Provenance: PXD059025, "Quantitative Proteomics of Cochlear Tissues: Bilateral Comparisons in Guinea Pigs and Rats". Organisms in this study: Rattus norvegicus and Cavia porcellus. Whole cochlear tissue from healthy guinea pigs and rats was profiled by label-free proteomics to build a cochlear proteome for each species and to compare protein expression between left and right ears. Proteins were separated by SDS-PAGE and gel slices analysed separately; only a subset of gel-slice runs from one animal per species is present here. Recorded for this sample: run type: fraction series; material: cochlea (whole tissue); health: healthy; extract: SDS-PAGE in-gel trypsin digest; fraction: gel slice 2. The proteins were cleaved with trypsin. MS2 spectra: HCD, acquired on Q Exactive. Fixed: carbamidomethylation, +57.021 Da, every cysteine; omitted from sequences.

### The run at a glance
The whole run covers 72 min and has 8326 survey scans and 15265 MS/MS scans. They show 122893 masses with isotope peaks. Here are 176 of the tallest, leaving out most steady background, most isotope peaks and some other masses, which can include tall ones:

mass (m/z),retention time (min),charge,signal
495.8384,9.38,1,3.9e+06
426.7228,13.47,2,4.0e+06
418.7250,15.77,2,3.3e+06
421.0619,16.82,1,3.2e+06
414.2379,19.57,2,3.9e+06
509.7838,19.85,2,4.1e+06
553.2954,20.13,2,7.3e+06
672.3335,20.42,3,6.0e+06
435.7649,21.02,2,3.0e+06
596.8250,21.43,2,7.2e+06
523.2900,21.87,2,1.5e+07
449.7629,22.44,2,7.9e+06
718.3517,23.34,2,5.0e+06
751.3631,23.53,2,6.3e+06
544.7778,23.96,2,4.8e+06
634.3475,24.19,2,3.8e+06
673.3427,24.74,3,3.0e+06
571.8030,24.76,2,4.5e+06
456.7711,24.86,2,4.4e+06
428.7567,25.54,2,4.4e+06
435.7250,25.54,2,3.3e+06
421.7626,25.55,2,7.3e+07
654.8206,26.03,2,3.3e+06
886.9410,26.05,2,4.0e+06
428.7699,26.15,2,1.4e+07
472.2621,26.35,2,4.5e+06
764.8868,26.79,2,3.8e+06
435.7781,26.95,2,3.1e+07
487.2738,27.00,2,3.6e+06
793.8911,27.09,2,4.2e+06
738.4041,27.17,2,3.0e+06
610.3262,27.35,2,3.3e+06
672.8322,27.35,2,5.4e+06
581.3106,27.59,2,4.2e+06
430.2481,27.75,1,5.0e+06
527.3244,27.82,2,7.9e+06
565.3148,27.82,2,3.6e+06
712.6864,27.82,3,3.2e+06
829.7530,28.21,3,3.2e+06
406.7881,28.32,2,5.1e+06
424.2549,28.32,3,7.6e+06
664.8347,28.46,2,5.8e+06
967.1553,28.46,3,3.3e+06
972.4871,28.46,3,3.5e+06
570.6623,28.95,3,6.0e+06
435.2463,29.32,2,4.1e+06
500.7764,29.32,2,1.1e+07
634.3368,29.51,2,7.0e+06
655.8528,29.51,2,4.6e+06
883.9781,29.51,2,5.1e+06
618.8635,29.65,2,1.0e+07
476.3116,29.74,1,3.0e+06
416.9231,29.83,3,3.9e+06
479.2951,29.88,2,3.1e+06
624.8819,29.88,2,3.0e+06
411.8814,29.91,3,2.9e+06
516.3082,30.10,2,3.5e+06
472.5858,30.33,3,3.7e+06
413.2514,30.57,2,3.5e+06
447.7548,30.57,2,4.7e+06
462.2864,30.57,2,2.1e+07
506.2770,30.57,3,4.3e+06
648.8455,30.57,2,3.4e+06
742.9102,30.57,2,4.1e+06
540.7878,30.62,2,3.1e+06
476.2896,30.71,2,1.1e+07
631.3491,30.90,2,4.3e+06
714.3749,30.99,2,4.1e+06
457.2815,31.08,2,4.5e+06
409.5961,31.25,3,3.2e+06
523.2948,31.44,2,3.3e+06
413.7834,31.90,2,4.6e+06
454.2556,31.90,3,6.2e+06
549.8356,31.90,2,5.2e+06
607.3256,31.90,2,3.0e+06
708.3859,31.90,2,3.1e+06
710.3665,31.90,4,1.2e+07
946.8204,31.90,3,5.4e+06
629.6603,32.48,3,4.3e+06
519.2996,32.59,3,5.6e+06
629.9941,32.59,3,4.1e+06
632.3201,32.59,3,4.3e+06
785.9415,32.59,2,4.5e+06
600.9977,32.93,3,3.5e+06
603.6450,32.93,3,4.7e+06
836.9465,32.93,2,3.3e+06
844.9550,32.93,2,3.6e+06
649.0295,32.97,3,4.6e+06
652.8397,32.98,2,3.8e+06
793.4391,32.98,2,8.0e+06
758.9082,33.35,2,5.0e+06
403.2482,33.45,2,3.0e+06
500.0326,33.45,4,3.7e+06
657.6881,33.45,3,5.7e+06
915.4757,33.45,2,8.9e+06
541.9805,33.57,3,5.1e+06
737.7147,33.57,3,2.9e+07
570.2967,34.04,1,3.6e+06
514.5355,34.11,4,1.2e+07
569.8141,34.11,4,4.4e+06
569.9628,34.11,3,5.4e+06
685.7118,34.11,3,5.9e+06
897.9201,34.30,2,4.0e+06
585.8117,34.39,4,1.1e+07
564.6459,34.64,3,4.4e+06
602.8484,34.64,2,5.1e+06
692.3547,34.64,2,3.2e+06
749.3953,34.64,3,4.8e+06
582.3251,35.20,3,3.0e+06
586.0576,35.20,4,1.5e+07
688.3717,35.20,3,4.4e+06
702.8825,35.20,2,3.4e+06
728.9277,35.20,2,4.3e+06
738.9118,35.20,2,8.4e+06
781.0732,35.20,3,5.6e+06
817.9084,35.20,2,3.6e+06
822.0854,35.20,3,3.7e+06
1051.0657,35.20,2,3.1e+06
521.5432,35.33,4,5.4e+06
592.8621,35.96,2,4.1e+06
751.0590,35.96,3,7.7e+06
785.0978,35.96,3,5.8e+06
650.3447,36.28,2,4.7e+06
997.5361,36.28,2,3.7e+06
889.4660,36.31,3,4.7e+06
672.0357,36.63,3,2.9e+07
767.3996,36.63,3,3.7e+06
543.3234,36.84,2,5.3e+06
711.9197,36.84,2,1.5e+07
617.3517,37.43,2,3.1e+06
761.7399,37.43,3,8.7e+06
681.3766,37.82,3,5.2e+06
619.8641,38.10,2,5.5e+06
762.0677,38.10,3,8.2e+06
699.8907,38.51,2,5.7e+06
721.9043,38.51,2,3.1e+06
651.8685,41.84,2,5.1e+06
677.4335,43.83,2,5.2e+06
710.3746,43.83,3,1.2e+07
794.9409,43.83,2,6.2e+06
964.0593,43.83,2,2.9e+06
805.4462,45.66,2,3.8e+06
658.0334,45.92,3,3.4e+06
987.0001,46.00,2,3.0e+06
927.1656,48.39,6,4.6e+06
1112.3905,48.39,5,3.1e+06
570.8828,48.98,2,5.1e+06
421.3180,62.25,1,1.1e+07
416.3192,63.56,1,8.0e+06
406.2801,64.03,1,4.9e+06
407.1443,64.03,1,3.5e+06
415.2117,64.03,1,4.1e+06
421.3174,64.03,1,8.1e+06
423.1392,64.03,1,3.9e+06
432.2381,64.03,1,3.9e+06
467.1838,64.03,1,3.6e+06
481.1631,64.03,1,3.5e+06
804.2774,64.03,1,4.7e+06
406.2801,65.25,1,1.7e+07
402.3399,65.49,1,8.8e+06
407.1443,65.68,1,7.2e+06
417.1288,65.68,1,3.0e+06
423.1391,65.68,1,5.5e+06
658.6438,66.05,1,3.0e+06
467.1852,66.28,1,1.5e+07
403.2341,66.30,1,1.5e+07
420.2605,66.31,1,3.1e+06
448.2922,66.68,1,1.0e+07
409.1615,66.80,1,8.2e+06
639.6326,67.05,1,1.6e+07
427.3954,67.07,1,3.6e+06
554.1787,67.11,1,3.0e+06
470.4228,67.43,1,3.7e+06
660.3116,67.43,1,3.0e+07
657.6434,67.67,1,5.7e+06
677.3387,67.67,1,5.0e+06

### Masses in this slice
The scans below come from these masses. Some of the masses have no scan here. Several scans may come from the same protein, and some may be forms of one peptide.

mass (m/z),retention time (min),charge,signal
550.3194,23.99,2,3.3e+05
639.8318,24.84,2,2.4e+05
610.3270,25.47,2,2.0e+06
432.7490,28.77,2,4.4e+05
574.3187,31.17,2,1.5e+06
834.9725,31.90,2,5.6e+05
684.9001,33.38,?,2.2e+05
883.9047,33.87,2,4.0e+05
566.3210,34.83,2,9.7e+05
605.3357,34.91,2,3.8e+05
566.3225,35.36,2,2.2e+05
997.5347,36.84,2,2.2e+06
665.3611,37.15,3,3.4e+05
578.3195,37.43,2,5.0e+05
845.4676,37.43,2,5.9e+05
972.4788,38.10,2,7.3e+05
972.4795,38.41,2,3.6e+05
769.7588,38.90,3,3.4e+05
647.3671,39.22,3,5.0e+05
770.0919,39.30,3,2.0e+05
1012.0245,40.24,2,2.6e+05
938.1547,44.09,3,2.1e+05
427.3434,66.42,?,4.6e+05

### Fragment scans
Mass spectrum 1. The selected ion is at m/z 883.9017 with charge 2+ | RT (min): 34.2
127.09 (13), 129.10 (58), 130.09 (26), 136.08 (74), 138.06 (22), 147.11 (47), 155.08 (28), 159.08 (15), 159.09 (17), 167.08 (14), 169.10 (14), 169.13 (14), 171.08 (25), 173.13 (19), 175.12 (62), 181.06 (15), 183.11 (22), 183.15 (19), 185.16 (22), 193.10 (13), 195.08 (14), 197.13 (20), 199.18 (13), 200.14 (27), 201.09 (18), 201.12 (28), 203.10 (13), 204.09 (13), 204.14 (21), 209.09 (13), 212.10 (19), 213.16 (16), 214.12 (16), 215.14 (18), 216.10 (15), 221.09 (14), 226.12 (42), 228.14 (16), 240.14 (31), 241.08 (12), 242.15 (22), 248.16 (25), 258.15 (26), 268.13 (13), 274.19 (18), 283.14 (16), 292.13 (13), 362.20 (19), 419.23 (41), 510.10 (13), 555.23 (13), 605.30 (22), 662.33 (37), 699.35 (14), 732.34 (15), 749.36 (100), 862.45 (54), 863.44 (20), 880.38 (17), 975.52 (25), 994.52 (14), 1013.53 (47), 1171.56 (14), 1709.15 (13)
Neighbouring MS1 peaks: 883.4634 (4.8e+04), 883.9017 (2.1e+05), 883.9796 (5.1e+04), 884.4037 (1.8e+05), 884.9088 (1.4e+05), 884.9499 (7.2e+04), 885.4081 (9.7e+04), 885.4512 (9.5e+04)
Candidates: no peptide assigned

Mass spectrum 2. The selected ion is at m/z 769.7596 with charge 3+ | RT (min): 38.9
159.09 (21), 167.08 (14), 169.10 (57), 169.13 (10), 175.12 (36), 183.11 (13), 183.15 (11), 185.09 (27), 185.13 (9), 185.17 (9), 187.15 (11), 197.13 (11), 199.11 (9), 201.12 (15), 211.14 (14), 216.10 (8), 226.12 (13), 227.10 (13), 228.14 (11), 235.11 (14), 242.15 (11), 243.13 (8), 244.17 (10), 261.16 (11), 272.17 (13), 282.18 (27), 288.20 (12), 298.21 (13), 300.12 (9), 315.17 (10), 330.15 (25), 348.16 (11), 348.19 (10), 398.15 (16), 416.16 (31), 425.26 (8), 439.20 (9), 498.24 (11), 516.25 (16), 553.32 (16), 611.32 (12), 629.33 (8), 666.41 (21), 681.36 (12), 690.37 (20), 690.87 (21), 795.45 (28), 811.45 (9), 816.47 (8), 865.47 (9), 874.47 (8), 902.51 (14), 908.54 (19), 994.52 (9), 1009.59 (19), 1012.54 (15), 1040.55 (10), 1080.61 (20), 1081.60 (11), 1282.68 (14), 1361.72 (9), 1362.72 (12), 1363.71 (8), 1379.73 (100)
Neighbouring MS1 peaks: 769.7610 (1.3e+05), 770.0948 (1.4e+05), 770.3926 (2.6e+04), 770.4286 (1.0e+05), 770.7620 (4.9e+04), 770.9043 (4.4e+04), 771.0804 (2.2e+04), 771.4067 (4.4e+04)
Candidates:
* VSLPSYPAIPSDATLEIQHLR - 0.99
Protein: Aggrecan core protein (ACAN, H0VD89, Cavia porcellus)
Peak identities: 167.08 (int(PS-18)); 169.10 (b2-18); 175.12 (y1); 183.11 (int(SL-18)); 183.15 (int(LP-28)); 185.09 (int(PS)); 185.13 (int(AI)); 201.12 (int(SL)); 211.14 (int(LP)); 242.15 (int(IQ)); 243.13 (int(LE)); 282.18 (b3-18); 288.20 (y2); 300.12 (int(PSD)); 330.15 (int(PSY-18)); 348.16 (int(PSY)); 425.26 (y3); 516.25 (int(PSYPA)); 553.32 (y4); 629.33 (b6-18); 666.41 (y5); 681.36 (y12-18^2); 690.37 (y12^2); 795.45 (y6); 908.54 (y7); 1009.59 (y8); 1080.61 (y9); 1282.68 (y11); 1361.72 (y12-18); 1362.72 (y12-17); 1379.73 (y12)

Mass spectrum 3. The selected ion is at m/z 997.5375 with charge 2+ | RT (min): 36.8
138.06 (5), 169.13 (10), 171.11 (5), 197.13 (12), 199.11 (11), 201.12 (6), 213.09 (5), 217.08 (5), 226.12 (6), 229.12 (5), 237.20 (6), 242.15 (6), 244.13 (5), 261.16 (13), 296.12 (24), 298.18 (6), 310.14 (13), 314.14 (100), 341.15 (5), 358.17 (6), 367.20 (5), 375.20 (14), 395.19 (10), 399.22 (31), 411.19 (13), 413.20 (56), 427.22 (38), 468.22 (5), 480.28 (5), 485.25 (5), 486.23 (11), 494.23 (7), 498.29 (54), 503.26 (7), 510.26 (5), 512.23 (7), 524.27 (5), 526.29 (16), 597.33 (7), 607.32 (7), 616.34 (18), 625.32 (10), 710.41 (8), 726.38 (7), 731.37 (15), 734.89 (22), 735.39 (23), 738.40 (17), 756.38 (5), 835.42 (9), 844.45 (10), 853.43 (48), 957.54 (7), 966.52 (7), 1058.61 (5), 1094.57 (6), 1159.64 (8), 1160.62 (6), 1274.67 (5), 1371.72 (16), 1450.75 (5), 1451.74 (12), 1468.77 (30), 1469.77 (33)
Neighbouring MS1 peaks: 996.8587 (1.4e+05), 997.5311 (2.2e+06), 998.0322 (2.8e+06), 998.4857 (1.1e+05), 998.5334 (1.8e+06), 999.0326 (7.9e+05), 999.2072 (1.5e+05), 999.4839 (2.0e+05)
Candidates:
* VPTDLPPDTTLLDLQNNK - 0.99
Protein: Decorin (Dcn, B5APS7, Cavia porcellus)
Peak identities: 169.13 (a2); 197.13 (b2); 244.13 (y2-17); 261.16 (y2); 296.12 (int(PTD-18)); 298.18 (b3); 310.14 (int(PPD)); 314.14 (int(PTD)); 358.17 (y3-17); 375.20 (y3); 395.19 (b4-18); 411.19 (int(PPDT)); 413.20 (b4); 427.22 (int(PTDL)); 485.25 (y4-18); 486.23 (y4-17); 498.29 (a5); 503.26 (y4); 512.23 (int(PPDTT)); 524.27 (int(PTDLP)); 526.29 (b5); 616.34 (y5); 625.32 (int(PPDTTL)); 726.38 (y13-17^2); 731.37 (y6); 734.89 (y13^2); 735.39 (y13^2 M+1); 835.42 (b8); 844.45 (y7); 957.54 (y8); 1159.64 (y10); 1274.67 (y11); 1371.72 (y12); 1450.75 (y13-18); 1451.74 (y13-17); 1468.77 (y13); 1469.77 (y13 M+1)

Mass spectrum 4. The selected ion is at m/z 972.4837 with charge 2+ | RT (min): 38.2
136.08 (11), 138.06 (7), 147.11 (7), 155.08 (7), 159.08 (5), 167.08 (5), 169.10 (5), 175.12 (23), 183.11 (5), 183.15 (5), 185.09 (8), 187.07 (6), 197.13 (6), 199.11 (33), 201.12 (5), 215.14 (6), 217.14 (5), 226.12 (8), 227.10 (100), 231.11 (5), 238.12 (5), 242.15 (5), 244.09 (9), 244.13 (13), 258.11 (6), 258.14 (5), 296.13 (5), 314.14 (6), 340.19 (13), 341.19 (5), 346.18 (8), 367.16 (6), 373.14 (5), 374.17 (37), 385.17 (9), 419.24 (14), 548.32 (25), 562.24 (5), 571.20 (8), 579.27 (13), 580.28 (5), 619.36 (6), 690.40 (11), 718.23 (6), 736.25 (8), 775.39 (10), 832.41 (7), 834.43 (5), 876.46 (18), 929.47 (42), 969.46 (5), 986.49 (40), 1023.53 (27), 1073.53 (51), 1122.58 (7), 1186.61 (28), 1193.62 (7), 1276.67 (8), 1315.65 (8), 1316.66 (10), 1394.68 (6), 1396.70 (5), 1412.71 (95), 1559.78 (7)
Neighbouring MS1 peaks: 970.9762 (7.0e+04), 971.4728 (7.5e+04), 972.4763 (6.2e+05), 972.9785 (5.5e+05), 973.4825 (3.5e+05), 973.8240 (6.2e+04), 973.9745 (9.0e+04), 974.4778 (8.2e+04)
Candidates:
* ASPEFPELSGPGPVCPFR - 0.99
Protein: Decorin (Dcn, B5APS7, Cavia porcellus)
Peak identities: 155.08 (int(GP)); 159.08 (b2); 167.08 (int(SP-18)); 175.12 (y1); 183.11 (int(LS-18)); 185.09 (int(SP)); 197.13 (int(PV)); 199.11 (int(PE-28)); 201.12 (int(LS)); 227.10 (int(PE)); 238.12 (b3-18); 258.14 (int(LSG)); 296.13 (int(SPE-18)); 314.14 (int(SPE)); 340.19 (int(PEL)); 367.16 (b4-18); 374.17 (int(PEF)); 385.17 (b4); 419.24 (y3); 562.24 (y4-17); 579.27 (y4); 775.39 (y6); 832.41 (y7); 929.47 (y8); 969.46 (y9-17); 986.49 (y9); 1073.53 (y10); 1186.61 (y11); 1315.65 (y12); 1316.66 (y12 M+1); 1394.68 (y13-18); 1412.71 (y13); 1559.78 (y14)

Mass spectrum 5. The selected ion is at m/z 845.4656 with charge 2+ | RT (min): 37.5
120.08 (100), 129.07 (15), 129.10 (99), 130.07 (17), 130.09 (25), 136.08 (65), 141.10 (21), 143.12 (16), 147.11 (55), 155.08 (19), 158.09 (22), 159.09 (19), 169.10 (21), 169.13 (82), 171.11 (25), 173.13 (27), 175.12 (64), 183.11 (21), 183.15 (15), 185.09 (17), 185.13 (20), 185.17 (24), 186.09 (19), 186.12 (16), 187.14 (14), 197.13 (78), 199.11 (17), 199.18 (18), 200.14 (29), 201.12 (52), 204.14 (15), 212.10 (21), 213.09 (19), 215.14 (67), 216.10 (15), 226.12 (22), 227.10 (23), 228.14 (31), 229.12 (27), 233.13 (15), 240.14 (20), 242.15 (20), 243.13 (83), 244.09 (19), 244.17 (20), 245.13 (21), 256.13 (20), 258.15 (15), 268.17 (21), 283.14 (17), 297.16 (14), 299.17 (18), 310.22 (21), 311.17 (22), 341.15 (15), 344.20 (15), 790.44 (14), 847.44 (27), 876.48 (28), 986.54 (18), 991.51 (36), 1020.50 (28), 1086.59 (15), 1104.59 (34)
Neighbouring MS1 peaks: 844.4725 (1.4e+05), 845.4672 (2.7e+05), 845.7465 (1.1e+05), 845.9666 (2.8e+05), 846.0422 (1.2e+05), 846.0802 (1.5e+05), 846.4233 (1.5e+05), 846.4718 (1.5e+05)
Candidates:
* IEFPVLDSSSQLQVK - 0.90
Protein: CD109 antigen (CD109, H0VAE7, Cavia porcellus)
Peak identities: 120.08 (immonium F); 129.10 (y1-18); 130.09 (y1-17); 147.11 (y1); 215.14 (a2); 243.13 (b2); 310.22 (int(PVL)); 344.20 (int(FPV)); 876.48 (y8); 991.51 (y9); 1086.59 (y10-18); 1104.59 (y10)

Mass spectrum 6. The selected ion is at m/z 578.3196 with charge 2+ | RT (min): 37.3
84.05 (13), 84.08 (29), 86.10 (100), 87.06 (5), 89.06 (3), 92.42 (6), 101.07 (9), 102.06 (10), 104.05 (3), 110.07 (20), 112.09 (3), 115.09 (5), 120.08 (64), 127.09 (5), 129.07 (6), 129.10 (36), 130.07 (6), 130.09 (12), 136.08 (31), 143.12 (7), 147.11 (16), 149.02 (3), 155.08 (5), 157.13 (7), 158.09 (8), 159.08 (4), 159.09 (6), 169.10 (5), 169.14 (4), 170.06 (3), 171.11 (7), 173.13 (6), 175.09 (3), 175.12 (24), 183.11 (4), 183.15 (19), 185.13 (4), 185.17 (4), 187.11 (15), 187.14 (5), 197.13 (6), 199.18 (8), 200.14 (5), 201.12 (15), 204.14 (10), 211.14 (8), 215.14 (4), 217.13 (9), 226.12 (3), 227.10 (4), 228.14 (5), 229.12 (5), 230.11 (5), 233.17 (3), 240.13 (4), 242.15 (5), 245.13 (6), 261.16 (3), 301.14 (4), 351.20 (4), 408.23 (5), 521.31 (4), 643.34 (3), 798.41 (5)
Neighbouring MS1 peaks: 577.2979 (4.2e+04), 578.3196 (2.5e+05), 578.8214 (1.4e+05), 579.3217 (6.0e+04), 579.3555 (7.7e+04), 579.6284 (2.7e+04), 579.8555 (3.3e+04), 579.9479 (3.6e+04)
Candidates:
* FPLYNLGFGK - 0.99
Protein: Inter-alpha-trypsin inhibitor heavy chain H3 (ITIH3, A0A286XAX7, Cavia porcellus)
Peak identities: 84.08 (immonium K-17); 86.10 (immonium L/I); 87.06 (immonium N); 120.08 (immonium F); 129.10 (y1-18); 130.09 (y1-17); 136.08 (immonium Y); 143.12 (int(LG-28)); 147.11 (y1); 171.11 (int(LG)); 183.15 (int(PL-28)); 187.11 (y2-17); 200.14 (int(NL-28)); 204.14 (y2); 211.14 (int(PL)); 217.13 (a2); 228.14 (int(NL)); 245.13 (b2); 261.16 (y5^2); 351.20 (y3); 408.23 (y4); 521.31 (y5); 798.41 (y7)

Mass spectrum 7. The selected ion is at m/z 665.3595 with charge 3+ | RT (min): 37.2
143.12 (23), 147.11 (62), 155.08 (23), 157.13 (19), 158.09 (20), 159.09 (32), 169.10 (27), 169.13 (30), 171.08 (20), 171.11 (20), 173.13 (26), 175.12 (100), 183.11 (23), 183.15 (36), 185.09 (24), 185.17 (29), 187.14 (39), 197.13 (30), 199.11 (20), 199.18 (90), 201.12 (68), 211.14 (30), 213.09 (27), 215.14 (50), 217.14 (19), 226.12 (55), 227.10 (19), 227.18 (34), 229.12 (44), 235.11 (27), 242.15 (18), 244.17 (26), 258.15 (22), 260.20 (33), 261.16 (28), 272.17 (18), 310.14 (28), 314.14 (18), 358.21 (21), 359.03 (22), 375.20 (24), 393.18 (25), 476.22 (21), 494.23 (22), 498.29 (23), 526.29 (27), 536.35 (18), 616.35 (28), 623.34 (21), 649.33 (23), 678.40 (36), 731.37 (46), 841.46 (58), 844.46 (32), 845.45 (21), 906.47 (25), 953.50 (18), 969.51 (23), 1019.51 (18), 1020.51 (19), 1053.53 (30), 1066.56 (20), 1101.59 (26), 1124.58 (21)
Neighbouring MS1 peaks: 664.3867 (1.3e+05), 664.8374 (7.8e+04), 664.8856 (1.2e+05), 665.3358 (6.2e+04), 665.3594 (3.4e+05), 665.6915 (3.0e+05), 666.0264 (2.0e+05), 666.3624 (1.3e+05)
The same neutral mass as scan 3, at another charge and at about the same time. The peaks in common include scan 3's b2, b5, y2, y3, y5, y6 and y7.
Candidates:
* VPTDLPPDTTLLDLQNNK - 0.99
Protein: Decorin (Dcn, B5APS7, Cavia porcellus)
Peak identities: 147.11 (y1); 169.13 (a2); 197.13 (b2); 261.16 (y2); 375.20 (y3); 498.29 (a5); 526.29 (b5); 616.35 (y5); 623.34 (b6); 731.37 (y6); 844.46 (y7); 1019.51 (b10-18); 1020.51 (b10-18 M+1)

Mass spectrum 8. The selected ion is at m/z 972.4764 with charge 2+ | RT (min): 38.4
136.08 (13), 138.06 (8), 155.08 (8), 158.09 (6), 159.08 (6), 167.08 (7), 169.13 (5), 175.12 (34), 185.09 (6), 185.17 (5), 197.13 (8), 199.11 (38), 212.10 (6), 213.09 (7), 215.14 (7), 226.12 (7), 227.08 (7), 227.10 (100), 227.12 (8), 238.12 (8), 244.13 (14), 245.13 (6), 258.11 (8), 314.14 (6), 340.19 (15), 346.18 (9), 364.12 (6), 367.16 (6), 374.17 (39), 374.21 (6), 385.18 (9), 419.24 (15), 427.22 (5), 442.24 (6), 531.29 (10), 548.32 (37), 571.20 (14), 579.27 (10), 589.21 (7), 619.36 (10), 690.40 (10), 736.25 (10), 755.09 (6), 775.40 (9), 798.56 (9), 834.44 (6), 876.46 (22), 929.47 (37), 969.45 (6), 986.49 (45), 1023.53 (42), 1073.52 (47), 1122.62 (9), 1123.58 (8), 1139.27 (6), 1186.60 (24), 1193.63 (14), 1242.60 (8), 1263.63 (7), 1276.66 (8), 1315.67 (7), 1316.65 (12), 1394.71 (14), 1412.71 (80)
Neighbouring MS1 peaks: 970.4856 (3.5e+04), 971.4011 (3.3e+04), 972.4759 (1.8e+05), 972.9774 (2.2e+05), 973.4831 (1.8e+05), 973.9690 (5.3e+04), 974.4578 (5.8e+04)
Same precursor as scan 4 and at about the same time. Shared peaks include that scan's y4, y6, y8, y9, y10, y11, y12 and y13.
Candidates:
* ASPEFPELSGPGPVCPFR - 0.99
Protein: Decorin (Dcn, B5APS7, Cavia porcellus)
Peak identities: 158.09 (y1-17); 159.08 (b2); 175.12 (y1); 212.10 (int(GPG)); 238.12 (b3-18); 314.14 (int(SPE)); 340.19 (int(PEL)); 367.16 (b4-18); 374.17 (int(PEF)); 385.18 (b4); 419.24 (y3); 579.27 (y4); 775.40 (y6); 929.47 (y8); 969.45 (y9-17); 986.49 (y9); 1073.52 (y10); 1186.60 (y11); 1315.67 (y12); 1394.71 (y13-18); 1412.71 (y13)

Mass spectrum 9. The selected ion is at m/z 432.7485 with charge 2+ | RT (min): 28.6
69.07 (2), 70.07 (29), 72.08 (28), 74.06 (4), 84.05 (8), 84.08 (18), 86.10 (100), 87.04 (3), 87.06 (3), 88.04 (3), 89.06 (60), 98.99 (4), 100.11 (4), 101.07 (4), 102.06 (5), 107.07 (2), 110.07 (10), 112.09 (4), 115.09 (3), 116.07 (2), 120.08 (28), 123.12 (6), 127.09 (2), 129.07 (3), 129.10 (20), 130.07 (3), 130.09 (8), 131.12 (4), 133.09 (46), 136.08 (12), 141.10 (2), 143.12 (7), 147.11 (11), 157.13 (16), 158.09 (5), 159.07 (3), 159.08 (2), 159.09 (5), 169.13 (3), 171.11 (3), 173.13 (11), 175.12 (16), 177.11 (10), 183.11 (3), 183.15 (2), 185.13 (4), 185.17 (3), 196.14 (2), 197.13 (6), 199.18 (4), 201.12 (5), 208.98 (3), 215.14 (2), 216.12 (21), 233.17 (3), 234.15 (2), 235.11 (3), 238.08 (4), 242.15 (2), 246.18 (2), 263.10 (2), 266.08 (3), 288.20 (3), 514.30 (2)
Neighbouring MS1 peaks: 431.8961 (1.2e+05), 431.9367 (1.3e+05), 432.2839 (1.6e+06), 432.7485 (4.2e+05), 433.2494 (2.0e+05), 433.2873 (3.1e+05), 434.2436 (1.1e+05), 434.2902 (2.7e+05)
Candidates: no confident match

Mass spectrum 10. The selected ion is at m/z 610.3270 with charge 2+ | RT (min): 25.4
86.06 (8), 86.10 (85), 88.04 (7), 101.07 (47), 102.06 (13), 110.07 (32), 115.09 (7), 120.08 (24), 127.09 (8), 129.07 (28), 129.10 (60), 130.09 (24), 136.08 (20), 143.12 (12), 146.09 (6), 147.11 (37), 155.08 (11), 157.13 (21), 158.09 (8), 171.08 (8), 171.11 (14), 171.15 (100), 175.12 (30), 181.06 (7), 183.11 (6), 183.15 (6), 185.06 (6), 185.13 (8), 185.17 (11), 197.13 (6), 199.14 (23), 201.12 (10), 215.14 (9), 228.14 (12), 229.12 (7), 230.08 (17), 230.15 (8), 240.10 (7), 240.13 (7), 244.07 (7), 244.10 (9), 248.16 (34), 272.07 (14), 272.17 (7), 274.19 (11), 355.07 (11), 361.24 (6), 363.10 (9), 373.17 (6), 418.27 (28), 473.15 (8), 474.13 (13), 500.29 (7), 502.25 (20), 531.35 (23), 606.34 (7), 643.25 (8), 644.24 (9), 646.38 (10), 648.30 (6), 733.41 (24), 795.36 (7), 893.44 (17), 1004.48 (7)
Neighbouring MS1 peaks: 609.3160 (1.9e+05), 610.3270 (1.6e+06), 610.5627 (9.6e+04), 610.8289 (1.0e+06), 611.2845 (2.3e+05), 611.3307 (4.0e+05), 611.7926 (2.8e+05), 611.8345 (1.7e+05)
Candidates:
* VVQCSDLGLTK - 0.99
Protein: Decorin (Dcn, B5APS7, Cavia porcellus)
Peak identities: 86.10 (immonium L/I); 88.04 (immonium D); 101.07 (immonium Q); 129.10 (y1-18); 130.09 (y1-17); 143.12 (int(LG-28)); 147.11 (y1); 171.11 (int(LG)); 171.15 (a2); 197.13 (int(LT-18)); 199.14 (b2); 201.12 (int(DL-28)); 215.14 (int(LT)); 228.14 (int(VQ)); 229.12 (int(DL)); 230.15 (y2-18); 248.16 (y2); 361.24 (y3); 363.10 (int(CSD)); 373.17 (int(SDLG)); 418.27 (y4); 502.25 (y9-18^2); 531.35 (y5); 646.38 (y6); 733.41 (y7); 893.44 (y8); 1004.48 (y9-17)

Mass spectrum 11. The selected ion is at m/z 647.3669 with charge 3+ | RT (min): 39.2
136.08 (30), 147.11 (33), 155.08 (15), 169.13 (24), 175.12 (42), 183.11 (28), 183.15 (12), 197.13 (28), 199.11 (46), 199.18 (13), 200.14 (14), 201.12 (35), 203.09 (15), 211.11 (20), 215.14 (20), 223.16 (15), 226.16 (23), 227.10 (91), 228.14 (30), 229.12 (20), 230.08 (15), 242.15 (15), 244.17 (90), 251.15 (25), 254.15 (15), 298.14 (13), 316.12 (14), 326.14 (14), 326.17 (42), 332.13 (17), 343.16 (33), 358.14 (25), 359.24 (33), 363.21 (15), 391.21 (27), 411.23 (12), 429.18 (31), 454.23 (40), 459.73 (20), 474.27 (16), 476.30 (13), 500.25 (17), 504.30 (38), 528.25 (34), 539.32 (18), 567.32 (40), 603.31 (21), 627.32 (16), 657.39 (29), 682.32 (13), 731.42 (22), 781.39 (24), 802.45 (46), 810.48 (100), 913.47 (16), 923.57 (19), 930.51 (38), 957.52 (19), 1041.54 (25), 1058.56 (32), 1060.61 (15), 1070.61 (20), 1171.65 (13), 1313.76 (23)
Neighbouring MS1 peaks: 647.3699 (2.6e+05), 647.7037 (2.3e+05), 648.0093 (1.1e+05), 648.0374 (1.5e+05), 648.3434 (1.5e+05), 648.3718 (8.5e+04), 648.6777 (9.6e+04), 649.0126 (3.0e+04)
Candidates: unidentified
Seems to contain ions of: LNDLEDALQQAKEDLAR/3 at m/z 648.01, with 175.12 (y1); 228.14 (b2); 343.16 (b3); 359.24 (y3); 474.27 (y4); 603.31 (y5); 802.45 (y7); 1058.56 (y9); 1171.65 (y10)

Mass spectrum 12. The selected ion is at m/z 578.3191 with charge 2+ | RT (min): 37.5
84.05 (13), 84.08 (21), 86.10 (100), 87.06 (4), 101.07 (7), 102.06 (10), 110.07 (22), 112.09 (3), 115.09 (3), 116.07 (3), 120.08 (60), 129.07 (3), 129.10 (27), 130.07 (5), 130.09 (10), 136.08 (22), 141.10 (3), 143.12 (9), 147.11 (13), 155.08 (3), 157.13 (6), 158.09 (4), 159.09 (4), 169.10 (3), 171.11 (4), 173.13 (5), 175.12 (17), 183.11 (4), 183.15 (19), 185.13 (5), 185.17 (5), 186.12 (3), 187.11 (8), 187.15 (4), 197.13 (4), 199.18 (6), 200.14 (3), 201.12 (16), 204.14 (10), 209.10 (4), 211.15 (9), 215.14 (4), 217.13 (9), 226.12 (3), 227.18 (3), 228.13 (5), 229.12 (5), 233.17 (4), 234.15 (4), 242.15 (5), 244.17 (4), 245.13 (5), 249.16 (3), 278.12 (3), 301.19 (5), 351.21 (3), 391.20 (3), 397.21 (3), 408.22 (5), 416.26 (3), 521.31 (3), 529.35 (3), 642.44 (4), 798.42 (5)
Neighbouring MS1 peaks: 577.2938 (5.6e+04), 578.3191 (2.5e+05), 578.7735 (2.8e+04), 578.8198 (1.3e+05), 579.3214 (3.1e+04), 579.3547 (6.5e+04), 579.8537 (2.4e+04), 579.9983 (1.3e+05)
Same precursor as scan 6 and at about the same time. Shared peaks include that scan's b2, y1, y2, y3, y4, y5 and y7.
Candidates:
* FPLYNLGFGK - 0.99
Protein: Inter-alpha-trypsin inhibitor heavy chain H3 (ITIH3, A0A286XAX7, Cavia porcellus)
Peak identities: 84.08 (immonium K-17); 86.10 (immonium L/I); 87.06 (immonium N); 120.08 (immonium F); 129.10 (y1-18); 130.09 (y1-17); 136.08 (immonium Y); 143.12 (int(LG-28)); 147.11 (y1); 171.11 (int(LG)); 183.15 (int(PL-28)); 186.12 (y2-18); 187.11 (y2-17); 200.14 (int(NL-28)); 204.14 (y2); 211.15 (int(PL)); 217.13 (a2); 228.13 (int(NL)); 245.13 (b2); 278.12 (int(YN)); 351.21 (y3); 391.20 (y4-17); 408.22 (y4); 521.31 (y5); 798.42 (y7)

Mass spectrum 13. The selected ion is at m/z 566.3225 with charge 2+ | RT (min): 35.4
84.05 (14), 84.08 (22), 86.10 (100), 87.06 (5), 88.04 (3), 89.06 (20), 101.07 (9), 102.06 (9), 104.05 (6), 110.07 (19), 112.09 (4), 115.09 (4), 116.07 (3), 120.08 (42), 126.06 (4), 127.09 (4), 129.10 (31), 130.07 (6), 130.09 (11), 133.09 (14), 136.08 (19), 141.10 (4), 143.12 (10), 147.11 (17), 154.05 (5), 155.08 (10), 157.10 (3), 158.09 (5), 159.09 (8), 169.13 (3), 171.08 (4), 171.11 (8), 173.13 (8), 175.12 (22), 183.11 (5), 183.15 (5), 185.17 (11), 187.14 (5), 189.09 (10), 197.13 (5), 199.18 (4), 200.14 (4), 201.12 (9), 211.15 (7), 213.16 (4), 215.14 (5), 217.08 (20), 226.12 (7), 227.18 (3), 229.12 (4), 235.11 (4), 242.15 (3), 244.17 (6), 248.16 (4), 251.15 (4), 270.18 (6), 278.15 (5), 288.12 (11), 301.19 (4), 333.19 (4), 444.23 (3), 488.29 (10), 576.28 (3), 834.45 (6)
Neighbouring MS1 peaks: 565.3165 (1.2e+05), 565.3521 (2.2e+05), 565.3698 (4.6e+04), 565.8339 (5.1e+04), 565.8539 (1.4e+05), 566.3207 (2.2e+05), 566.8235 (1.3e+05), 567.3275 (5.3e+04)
Candidates:
* ISPGAFAPLMK - 0.99
Protein: Decorin (Dcn, B5APS7, Cavia porcellus)
Peak identities: 84.08 (immonium K-17); 86.10 (immonium L/I); 104.05 (immonium M); 120.08 (immonium F); 129.10 (y1-18); 130.09 (y1-17); 147.11 (y1); 173.13 (a2); 183.11 (b2-18); 201.12 (b2); 226.12 (int(PGA)); 270.18 (a3); 278.15 (y2); 444.23 (int(PGAFA)); 488.29 (y4); 834.45 (y8)

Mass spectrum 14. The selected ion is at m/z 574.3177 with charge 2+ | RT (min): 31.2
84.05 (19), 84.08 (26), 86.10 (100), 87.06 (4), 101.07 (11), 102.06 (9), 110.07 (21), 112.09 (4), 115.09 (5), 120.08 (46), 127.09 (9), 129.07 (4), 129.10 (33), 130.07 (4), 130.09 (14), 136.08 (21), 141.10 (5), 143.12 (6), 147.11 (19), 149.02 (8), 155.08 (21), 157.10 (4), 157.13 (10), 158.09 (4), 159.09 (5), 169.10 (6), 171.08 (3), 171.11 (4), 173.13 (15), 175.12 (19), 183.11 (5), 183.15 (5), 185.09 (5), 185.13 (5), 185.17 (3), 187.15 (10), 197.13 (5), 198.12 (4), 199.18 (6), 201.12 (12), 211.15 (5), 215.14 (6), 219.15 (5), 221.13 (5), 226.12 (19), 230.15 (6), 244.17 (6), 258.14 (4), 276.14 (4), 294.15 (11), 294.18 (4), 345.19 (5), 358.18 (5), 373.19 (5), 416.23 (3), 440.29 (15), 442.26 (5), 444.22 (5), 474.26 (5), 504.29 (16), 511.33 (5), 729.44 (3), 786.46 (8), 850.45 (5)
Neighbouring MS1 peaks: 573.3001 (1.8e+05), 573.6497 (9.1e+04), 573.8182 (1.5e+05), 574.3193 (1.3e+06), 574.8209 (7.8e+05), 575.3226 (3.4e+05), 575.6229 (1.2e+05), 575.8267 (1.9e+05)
Against scan 13, the neutral mass is about 15.99 Da heavier. The peaks in common include that scan's b2 and y1. Moved by the same mass: scan 13's y2 to 294.15, y4 to 504.29, y8 to 850.45.
Candidates:
* ISPGAFAPLM[Oxidation]K - 0.98
Protein: Decorin (Dcn, B5APS7, Cavia porcellus)
Peak identities: 84.08 (immonium K-17); 86.10 (immonium L/I); 120.08 (immonium F); 129.10 (y1-18); 130.09 (y1-17); 147.11 (y1); 173.13 (a2); 183.11 (b2-18); 201.12 (b2); 226.12 (int(PGA)); 230.15 (y2-64); 276.14 (y2-18); 294.15 (y2); 358.18 (int(PLM[Oxidation])); 373.19 (int(PGAF)); 440.29 (y4-64); 442.26 (y9-64^2); 444.22 (int(PGAFA)); 474.26 (y9^2); 504.29 (y4); 511.33 (y5-64); 786.46 (y8-64); 850.45 (y8)

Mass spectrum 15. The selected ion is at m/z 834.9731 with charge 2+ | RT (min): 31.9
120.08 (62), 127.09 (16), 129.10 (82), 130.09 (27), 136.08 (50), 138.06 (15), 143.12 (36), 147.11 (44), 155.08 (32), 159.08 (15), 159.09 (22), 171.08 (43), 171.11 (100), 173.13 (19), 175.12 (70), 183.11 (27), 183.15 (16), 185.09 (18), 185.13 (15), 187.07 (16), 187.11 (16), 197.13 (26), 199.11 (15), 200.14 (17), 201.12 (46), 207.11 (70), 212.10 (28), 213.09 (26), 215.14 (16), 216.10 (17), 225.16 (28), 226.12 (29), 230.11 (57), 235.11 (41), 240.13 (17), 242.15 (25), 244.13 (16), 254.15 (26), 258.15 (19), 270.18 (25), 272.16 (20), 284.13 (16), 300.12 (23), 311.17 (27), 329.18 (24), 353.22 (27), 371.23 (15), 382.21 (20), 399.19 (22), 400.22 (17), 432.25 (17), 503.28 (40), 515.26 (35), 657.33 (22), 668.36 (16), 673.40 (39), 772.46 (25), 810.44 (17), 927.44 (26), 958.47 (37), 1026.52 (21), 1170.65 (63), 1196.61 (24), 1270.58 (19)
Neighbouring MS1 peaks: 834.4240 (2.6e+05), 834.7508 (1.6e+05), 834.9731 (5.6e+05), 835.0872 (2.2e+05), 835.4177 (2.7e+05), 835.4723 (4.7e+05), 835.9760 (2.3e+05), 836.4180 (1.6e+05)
Candidates:
* VAVTQPDSVVGIAAVDK - 0.99
Protein: CD109 antigen (CD109, H0VAE7, Cavia porcellus)
Peak identities: 129.10 (y1-18); 130.09 (y1-17); 143.12 (a2); 147.11 (y1); 171.11 (b2); 242.15 (int(GIA)); 244.13 (y2-18); 254.15 (int(AVT-18)); 270.18 (b3); 272.16 (int(AVT)); 300.12 (int(PDS)); 311.17 (int(VTQ-18)); 329.18 (int(VTQ)); 353.22 (b4-18); 371.23 (b4); 399.19 (int(PDSV)); 400.22 (int(AVTQ)); 432.25 (y4); 503.28 (y5); 673.40 (y7); 772.46 (y8); 1170.65 (y12)

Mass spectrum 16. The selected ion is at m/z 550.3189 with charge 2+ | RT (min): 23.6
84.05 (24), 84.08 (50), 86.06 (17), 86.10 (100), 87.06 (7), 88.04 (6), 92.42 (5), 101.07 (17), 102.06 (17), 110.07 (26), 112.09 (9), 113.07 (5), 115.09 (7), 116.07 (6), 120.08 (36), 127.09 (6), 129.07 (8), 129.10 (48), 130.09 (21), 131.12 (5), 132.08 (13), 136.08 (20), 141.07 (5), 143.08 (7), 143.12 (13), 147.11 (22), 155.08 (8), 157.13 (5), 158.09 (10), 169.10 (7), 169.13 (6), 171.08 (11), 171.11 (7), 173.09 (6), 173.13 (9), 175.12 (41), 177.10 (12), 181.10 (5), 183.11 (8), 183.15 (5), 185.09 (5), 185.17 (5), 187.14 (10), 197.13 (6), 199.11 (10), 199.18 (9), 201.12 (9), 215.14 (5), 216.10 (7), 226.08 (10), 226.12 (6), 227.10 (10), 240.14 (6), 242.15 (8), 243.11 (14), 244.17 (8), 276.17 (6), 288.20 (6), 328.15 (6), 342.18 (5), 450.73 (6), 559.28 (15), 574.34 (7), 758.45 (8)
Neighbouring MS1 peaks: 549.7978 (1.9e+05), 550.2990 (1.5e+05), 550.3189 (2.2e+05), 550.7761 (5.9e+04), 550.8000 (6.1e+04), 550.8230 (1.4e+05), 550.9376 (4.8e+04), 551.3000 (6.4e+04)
Candidates:
* NQVAIAVTQR - 0.90
Protein: CD109 antigen (CD109, H0VAE7, Cavia porcellus)
Peak identities: 84.05 (immonium Q-17); 86.10 (immonium L/I); 87.06 (a1); 101.07 (immonium Q); 112.09 (immonium R-17); 158.09 (y1-17); 175.12 (y1); 226.08 (b2-17); 243.11 (b2); 342.18 (b3); 574.34 (y5); 758.45 (y7)

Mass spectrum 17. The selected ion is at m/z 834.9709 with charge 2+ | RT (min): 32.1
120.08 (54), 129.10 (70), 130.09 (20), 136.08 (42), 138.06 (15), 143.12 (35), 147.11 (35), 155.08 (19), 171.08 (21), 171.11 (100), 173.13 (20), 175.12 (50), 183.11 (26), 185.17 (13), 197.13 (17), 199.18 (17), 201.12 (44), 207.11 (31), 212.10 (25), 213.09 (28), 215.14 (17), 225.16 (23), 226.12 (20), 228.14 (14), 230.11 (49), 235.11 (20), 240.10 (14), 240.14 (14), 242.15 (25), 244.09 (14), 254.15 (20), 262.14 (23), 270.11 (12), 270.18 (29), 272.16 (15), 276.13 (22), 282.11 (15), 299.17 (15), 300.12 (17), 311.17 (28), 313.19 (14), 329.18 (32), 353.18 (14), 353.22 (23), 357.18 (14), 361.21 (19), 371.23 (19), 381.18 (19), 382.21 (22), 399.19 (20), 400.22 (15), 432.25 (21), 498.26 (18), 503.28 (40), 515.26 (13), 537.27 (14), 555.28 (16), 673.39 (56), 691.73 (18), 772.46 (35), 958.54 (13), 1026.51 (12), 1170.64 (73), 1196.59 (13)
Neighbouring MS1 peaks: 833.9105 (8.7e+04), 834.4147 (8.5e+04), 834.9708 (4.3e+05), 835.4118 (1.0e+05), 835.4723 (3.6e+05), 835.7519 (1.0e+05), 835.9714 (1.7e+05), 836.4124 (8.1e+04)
Same precursor as scan 15 and at about the same time. Shared peaks include scan 15's b3, b4, y1, y4, y5, y7, y8 and y12.
Candidates:
* VAVTQPDSVVGIAAVDK - 0.99
Protein: CD109 antigen (CD109, H0VAE7, Cavia porcellus)
Peak identities: 129.10 (y1-18); 130.09 (y1-17); 143.12 (a2); 147.11 (y1); 171.11 (b2); 242.15 (int(GIA)); 254.15 (int(AVT-18)); 262.14 (y2); 270.18 (b3); 272.16 (int(AVT)); 282.11 (int(PDS-18)); 300.12 (int(PDS)); 311.17 (int(VTQ-18)); 313.19 (int(GIAA)); 329.18 (int(VTQ)); 353.22 (b4-18); 357.18 (int(AAVD)); 361.21 (y3); 371.23 (b4); 399.19 (int(PDSV)); 400.22 (int(AVTQ)); 432.25 (y4); 498.26 (int(PDSVV)); 503.28 (y5); 555.28 (int(PDSVVG)); 673.39 (y7); 772.46 (y8); 1170.64 (y12)

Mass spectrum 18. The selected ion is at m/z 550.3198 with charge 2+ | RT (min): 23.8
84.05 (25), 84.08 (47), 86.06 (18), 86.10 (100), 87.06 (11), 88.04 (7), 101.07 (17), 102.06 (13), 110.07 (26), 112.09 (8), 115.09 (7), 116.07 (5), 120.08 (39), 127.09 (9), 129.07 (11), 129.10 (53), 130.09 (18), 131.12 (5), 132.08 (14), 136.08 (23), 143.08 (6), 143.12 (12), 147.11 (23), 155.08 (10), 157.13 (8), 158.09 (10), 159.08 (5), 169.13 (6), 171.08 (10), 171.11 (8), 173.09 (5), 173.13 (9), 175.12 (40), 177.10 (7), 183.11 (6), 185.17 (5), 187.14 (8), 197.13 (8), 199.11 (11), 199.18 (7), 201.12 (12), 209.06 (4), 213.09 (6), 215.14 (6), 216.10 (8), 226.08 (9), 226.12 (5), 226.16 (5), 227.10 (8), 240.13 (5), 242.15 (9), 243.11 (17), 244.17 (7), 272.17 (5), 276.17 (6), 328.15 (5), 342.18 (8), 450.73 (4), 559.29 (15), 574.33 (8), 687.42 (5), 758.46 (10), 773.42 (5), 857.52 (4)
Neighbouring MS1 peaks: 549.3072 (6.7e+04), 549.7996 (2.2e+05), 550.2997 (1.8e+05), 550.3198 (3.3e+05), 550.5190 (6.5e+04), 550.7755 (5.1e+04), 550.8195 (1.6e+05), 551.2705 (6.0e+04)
Same precursor as scan 16 and at about the same time. Recurring here: that scan's b2, b3, y1, y5 and y7.
Candidates:
* NQVAIAVTQR - 0.99
Protein: CD109 antigen (CD109, H0VAE7, Cavia porcellus)
Peak identities: 84.05 (immonium Q-17); 86.10 (immonium L/I); 87.06 (a1); 101.07 (immonium Q); 112.09 (immonium R-17); 158.09 (y1-17); 175.12 (y1); 226.08 (b2-17); 243.11 (b2); 342.18 (b3); 574.33 (y5); 687.42 (y6); 758.46 (y7); 857.52 (y8)

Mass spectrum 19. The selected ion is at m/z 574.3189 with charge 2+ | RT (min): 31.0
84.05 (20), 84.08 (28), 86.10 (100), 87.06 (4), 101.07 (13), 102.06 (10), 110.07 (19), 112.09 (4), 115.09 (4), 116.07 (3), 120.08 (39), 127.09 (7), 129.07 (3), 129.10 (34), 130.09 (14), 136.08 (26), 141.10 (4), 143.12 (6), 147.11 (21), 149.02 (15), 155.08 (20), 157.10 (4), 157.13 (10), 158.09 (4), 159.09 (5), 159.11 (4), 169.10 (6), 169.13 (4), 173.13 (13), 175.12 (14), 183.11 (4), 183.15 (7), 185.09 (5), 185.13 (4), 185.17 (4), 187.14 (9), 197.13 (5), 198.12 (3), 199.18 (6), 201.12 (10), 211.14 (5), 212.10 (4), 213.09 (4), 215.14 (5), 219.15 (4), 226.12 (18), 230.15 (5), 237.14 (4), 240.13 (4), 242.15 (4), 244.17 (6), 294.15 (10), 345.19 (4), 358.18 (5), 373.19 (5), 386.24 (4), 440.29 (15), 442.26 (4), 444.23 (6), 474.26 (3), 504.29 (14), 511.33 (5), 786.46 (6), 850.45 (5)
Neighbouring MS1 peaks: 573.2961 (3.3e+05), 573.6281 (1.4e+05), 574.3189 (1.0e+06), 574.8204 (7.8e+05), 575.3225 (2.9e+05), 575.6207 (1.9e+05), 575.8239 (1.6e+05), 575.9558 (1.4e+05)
Same precursor as scan 14 and at about the same time. Recurring here: that scan's b2, y1, y2, y4, y8 and y9^2.
Candidates:
* ISPGAFAPLM[Oxidation]K - 0.99
Protein: Decorin (Dcn, B5APS7, Cavia porcellus)
Peak identities: 84.08 (immonium K-17); 86.10 (immonium L/I); 120.08 (immonium F); 129.10 (y1-18); 130.09 (y1-17); 147.11 (y1); 173.13 (a2); 183.11 (b2-18); 201.12 (b2); 226.12 (int(PGA)); 230.15 (y2-64); 294.15 (y2); 358.18 (int(PLM[Oxidation])); 373.19 (int(PGAF)); 440.29 (y4-64); 442.26 (y9-64^2); 444.23 (int(PGAFA)); 474.26 (y9^2); 504.29 (y4); 511.33 (y5-64); 786.46 (y8-64); 850.45 (y8)

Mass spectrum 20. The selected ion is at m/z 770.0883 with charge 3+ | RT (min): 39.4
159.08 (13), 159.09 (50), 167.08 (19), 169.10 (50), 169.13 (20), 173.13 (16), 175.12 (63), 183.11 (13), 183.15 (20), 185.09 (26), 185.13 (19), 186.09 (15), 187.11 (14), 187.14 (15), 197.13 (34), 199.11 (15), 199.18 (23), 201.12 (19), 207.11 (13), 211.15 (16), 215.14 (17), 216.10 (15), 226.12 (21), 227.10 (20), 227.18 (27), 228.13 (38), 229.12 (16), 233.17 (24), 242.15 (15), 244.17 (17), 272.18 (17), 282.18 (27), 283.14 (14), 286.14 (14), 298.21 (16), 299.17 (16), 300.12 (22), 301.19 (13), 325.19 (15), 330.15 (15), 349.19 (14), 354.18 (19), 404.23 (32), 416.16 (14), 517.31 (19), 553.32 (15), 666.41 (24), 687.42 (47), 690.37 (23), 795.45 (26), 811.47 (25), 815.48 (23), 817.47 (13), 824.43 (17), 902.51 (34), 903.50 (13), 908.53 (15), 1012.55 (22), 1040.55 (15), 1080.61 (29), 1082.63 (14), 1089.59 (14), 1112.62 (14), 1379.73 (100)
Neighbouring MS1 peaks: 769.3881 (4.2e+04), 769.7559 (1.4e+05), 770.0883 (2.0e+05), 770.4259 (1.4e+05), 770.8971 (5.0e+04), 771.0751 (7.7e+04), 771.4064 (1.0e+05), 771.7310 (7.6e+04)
Candidates:
* VSLPSYPAIPSDATLEIQHLR via the M+1 peak - 0.90
Protein: Aggrecan core protein (ACAN, H0VD89, Cavia porcellus)
Peak identities: 169.10 (b2-18); 175.12 (y1); 187.11 (b2); 282.18 (b3-18); 300.12 (int(PSD)); 553.32 (y4); 666.41 (y5); 690.37 (y12^2); 795.45 (y6); 908.53 (y7); 1080.61 (y9); 1112.62 (b11); 1379.73 (y12)

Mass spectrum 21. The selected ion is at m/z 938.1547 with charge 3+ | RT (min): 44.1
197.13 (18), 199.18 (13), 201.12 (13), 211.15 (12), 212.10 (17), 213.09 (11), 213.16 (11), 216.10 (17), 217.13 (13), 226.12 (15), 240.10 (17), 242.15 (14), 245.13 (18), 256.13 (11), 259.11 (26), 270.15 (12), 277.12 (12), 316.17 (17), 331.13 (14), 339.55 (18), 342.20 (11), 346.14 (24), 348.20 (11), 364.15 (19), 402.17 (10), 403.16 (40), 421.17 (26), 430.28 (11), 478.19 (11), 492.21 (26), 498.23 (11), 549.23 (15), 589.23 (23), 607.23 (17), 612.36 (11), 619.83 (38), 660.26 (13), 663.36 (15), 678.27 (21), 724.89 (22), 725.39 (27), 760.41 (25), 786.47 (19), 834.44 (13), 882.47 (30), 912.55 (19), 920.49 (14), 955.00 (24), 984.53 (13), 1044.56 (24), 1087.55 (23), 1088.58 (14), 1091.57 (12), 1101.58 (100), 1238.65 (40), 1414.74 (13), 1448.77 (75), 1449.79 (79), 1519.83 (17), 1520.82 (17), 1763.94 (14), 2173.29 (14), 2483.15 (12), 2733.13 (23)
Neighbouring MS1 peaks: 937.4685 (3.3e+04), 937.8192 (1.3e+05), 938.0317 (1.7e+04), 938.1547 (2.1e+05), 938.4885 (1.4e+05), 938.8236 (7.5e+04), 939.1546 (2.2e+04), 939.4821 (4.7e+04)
Candidates: no peptide assigned

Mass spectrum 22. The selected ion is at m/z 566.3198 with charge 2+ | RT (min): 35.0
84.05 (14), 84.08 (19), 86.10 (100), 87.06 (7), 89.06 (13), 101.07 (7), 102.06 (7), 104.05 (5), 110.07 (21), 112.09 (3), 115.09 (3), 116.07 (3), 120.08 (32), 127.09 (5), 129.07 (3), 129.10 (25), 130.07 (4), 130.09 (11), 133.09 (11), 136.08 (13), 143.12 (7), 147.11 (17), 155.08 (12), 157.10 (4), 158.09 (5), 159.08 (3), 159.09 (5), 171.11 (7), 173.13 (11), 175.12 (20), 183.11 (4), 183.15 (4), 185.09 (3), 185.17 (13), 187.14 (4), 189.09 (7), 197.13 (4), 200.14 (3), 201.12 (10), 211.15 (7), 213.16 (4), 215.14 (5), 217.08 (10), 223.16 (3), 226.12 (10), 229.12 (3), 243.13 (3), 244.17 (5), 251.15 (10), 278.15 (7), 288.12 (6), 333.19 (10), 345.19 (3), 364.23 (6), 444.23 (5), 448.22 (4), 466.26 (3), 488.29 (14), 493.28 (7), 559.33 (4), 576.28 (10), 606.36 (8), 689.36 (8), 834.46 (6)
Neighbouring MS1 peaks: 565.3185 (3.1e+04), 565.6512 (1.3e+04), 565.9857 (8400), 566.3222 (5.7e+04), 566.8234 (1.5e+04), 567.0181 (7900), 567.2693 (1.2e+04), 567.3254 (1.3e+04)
Same precursor as scan 13 and at about the same time. The peaks in common include scan 13's b2, y1, y2, y4 and y8.
Candidates:
* ISPGAFAPLMK - 0.99
Protein: Decorin (Dcn, B5APS7, Cavia porcellus)
Peak identities: 84.08 (immonium K-17); 86.10 (immonium L/I); 104.05 (immonium M); 120.08 (immonium F); 129.10 (y1-18); 130.09 (y1-17); 147.11 (y1); 173.13 (a2); 183.11 (b2-18); 201.12 (b2); 226.12 (int(PGA)); 278.15 (y2); 345.19 (y6-17^2); 444.23 (int(PGAFA)); 466.26 (y9^2); 488.29 (y4); 559.33 (y5); 834.46 (y8)

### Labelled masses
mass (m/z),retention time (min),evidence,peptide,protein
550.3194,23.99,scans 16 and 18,NQVAIAVTQR,CD109
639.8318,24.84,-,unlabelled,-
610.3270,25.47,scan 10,VVQCSDLGLTK,Dcn
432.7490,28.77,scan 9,unlabelled,-
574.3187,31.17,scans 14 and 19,ISPGAFAPLM[Oxidation]K,Dcn
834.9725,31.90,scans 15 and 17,VAVTQPDSVVGIAAVDK,CD109
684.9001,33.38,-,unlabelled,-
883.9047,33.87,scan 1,unlabelled,-
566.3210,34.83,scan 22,ISPGAFAPLMK,Dcn
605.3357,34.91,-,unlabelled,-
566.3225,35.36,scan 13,ISPGAFAPLMK,Dcn
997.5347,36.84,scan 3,VPTDLPPDTTLLDLQNNK,Dcn
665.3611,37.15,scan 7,VPTDLPPDTTLLDLQNNK,Dcn
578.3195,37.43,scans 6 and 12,FPLYNLGFGK,ITIH3
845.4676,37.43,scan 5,IEFPVLDSSSQLQVK,CD109
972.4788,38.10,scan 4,ASPEFPELSGPGPVCPFR,Dcn
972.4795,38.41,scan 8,ASPEFPELSGPGPVCPFR,Dcn
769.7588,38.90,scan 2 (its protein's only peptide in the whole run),VSLPSYPAIPSDATLEIQHLR,ACAN (rests on one peptide)
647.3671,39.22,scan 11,unlabelled,-
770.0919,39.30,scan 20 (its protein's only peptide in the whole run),VSLPSYPAIPSDATLEIQHLR via the M+1 peak,ACAN (rests on one peptide)
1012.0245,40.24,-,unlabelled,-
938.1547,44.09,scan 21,unlabelled,-
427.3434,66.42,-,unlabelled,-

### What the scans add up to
- Scans 3, 4, 7, 8, 10, 13, 14, 19 and 22: 4 peptides of Decorin (Dcn, B5APS7, Cavia porcellus). These scans cover residues 42-59, 66-94 and 122-132 of its 361 residues.
- Scans 5, 15, 16, 17 and 18: 3 peptides of CD109 antigen (CD109, H0VAE7, Cavia porcellus). These scans cover residues 363-372, 406-420 and 547-563 of its 1402 residues.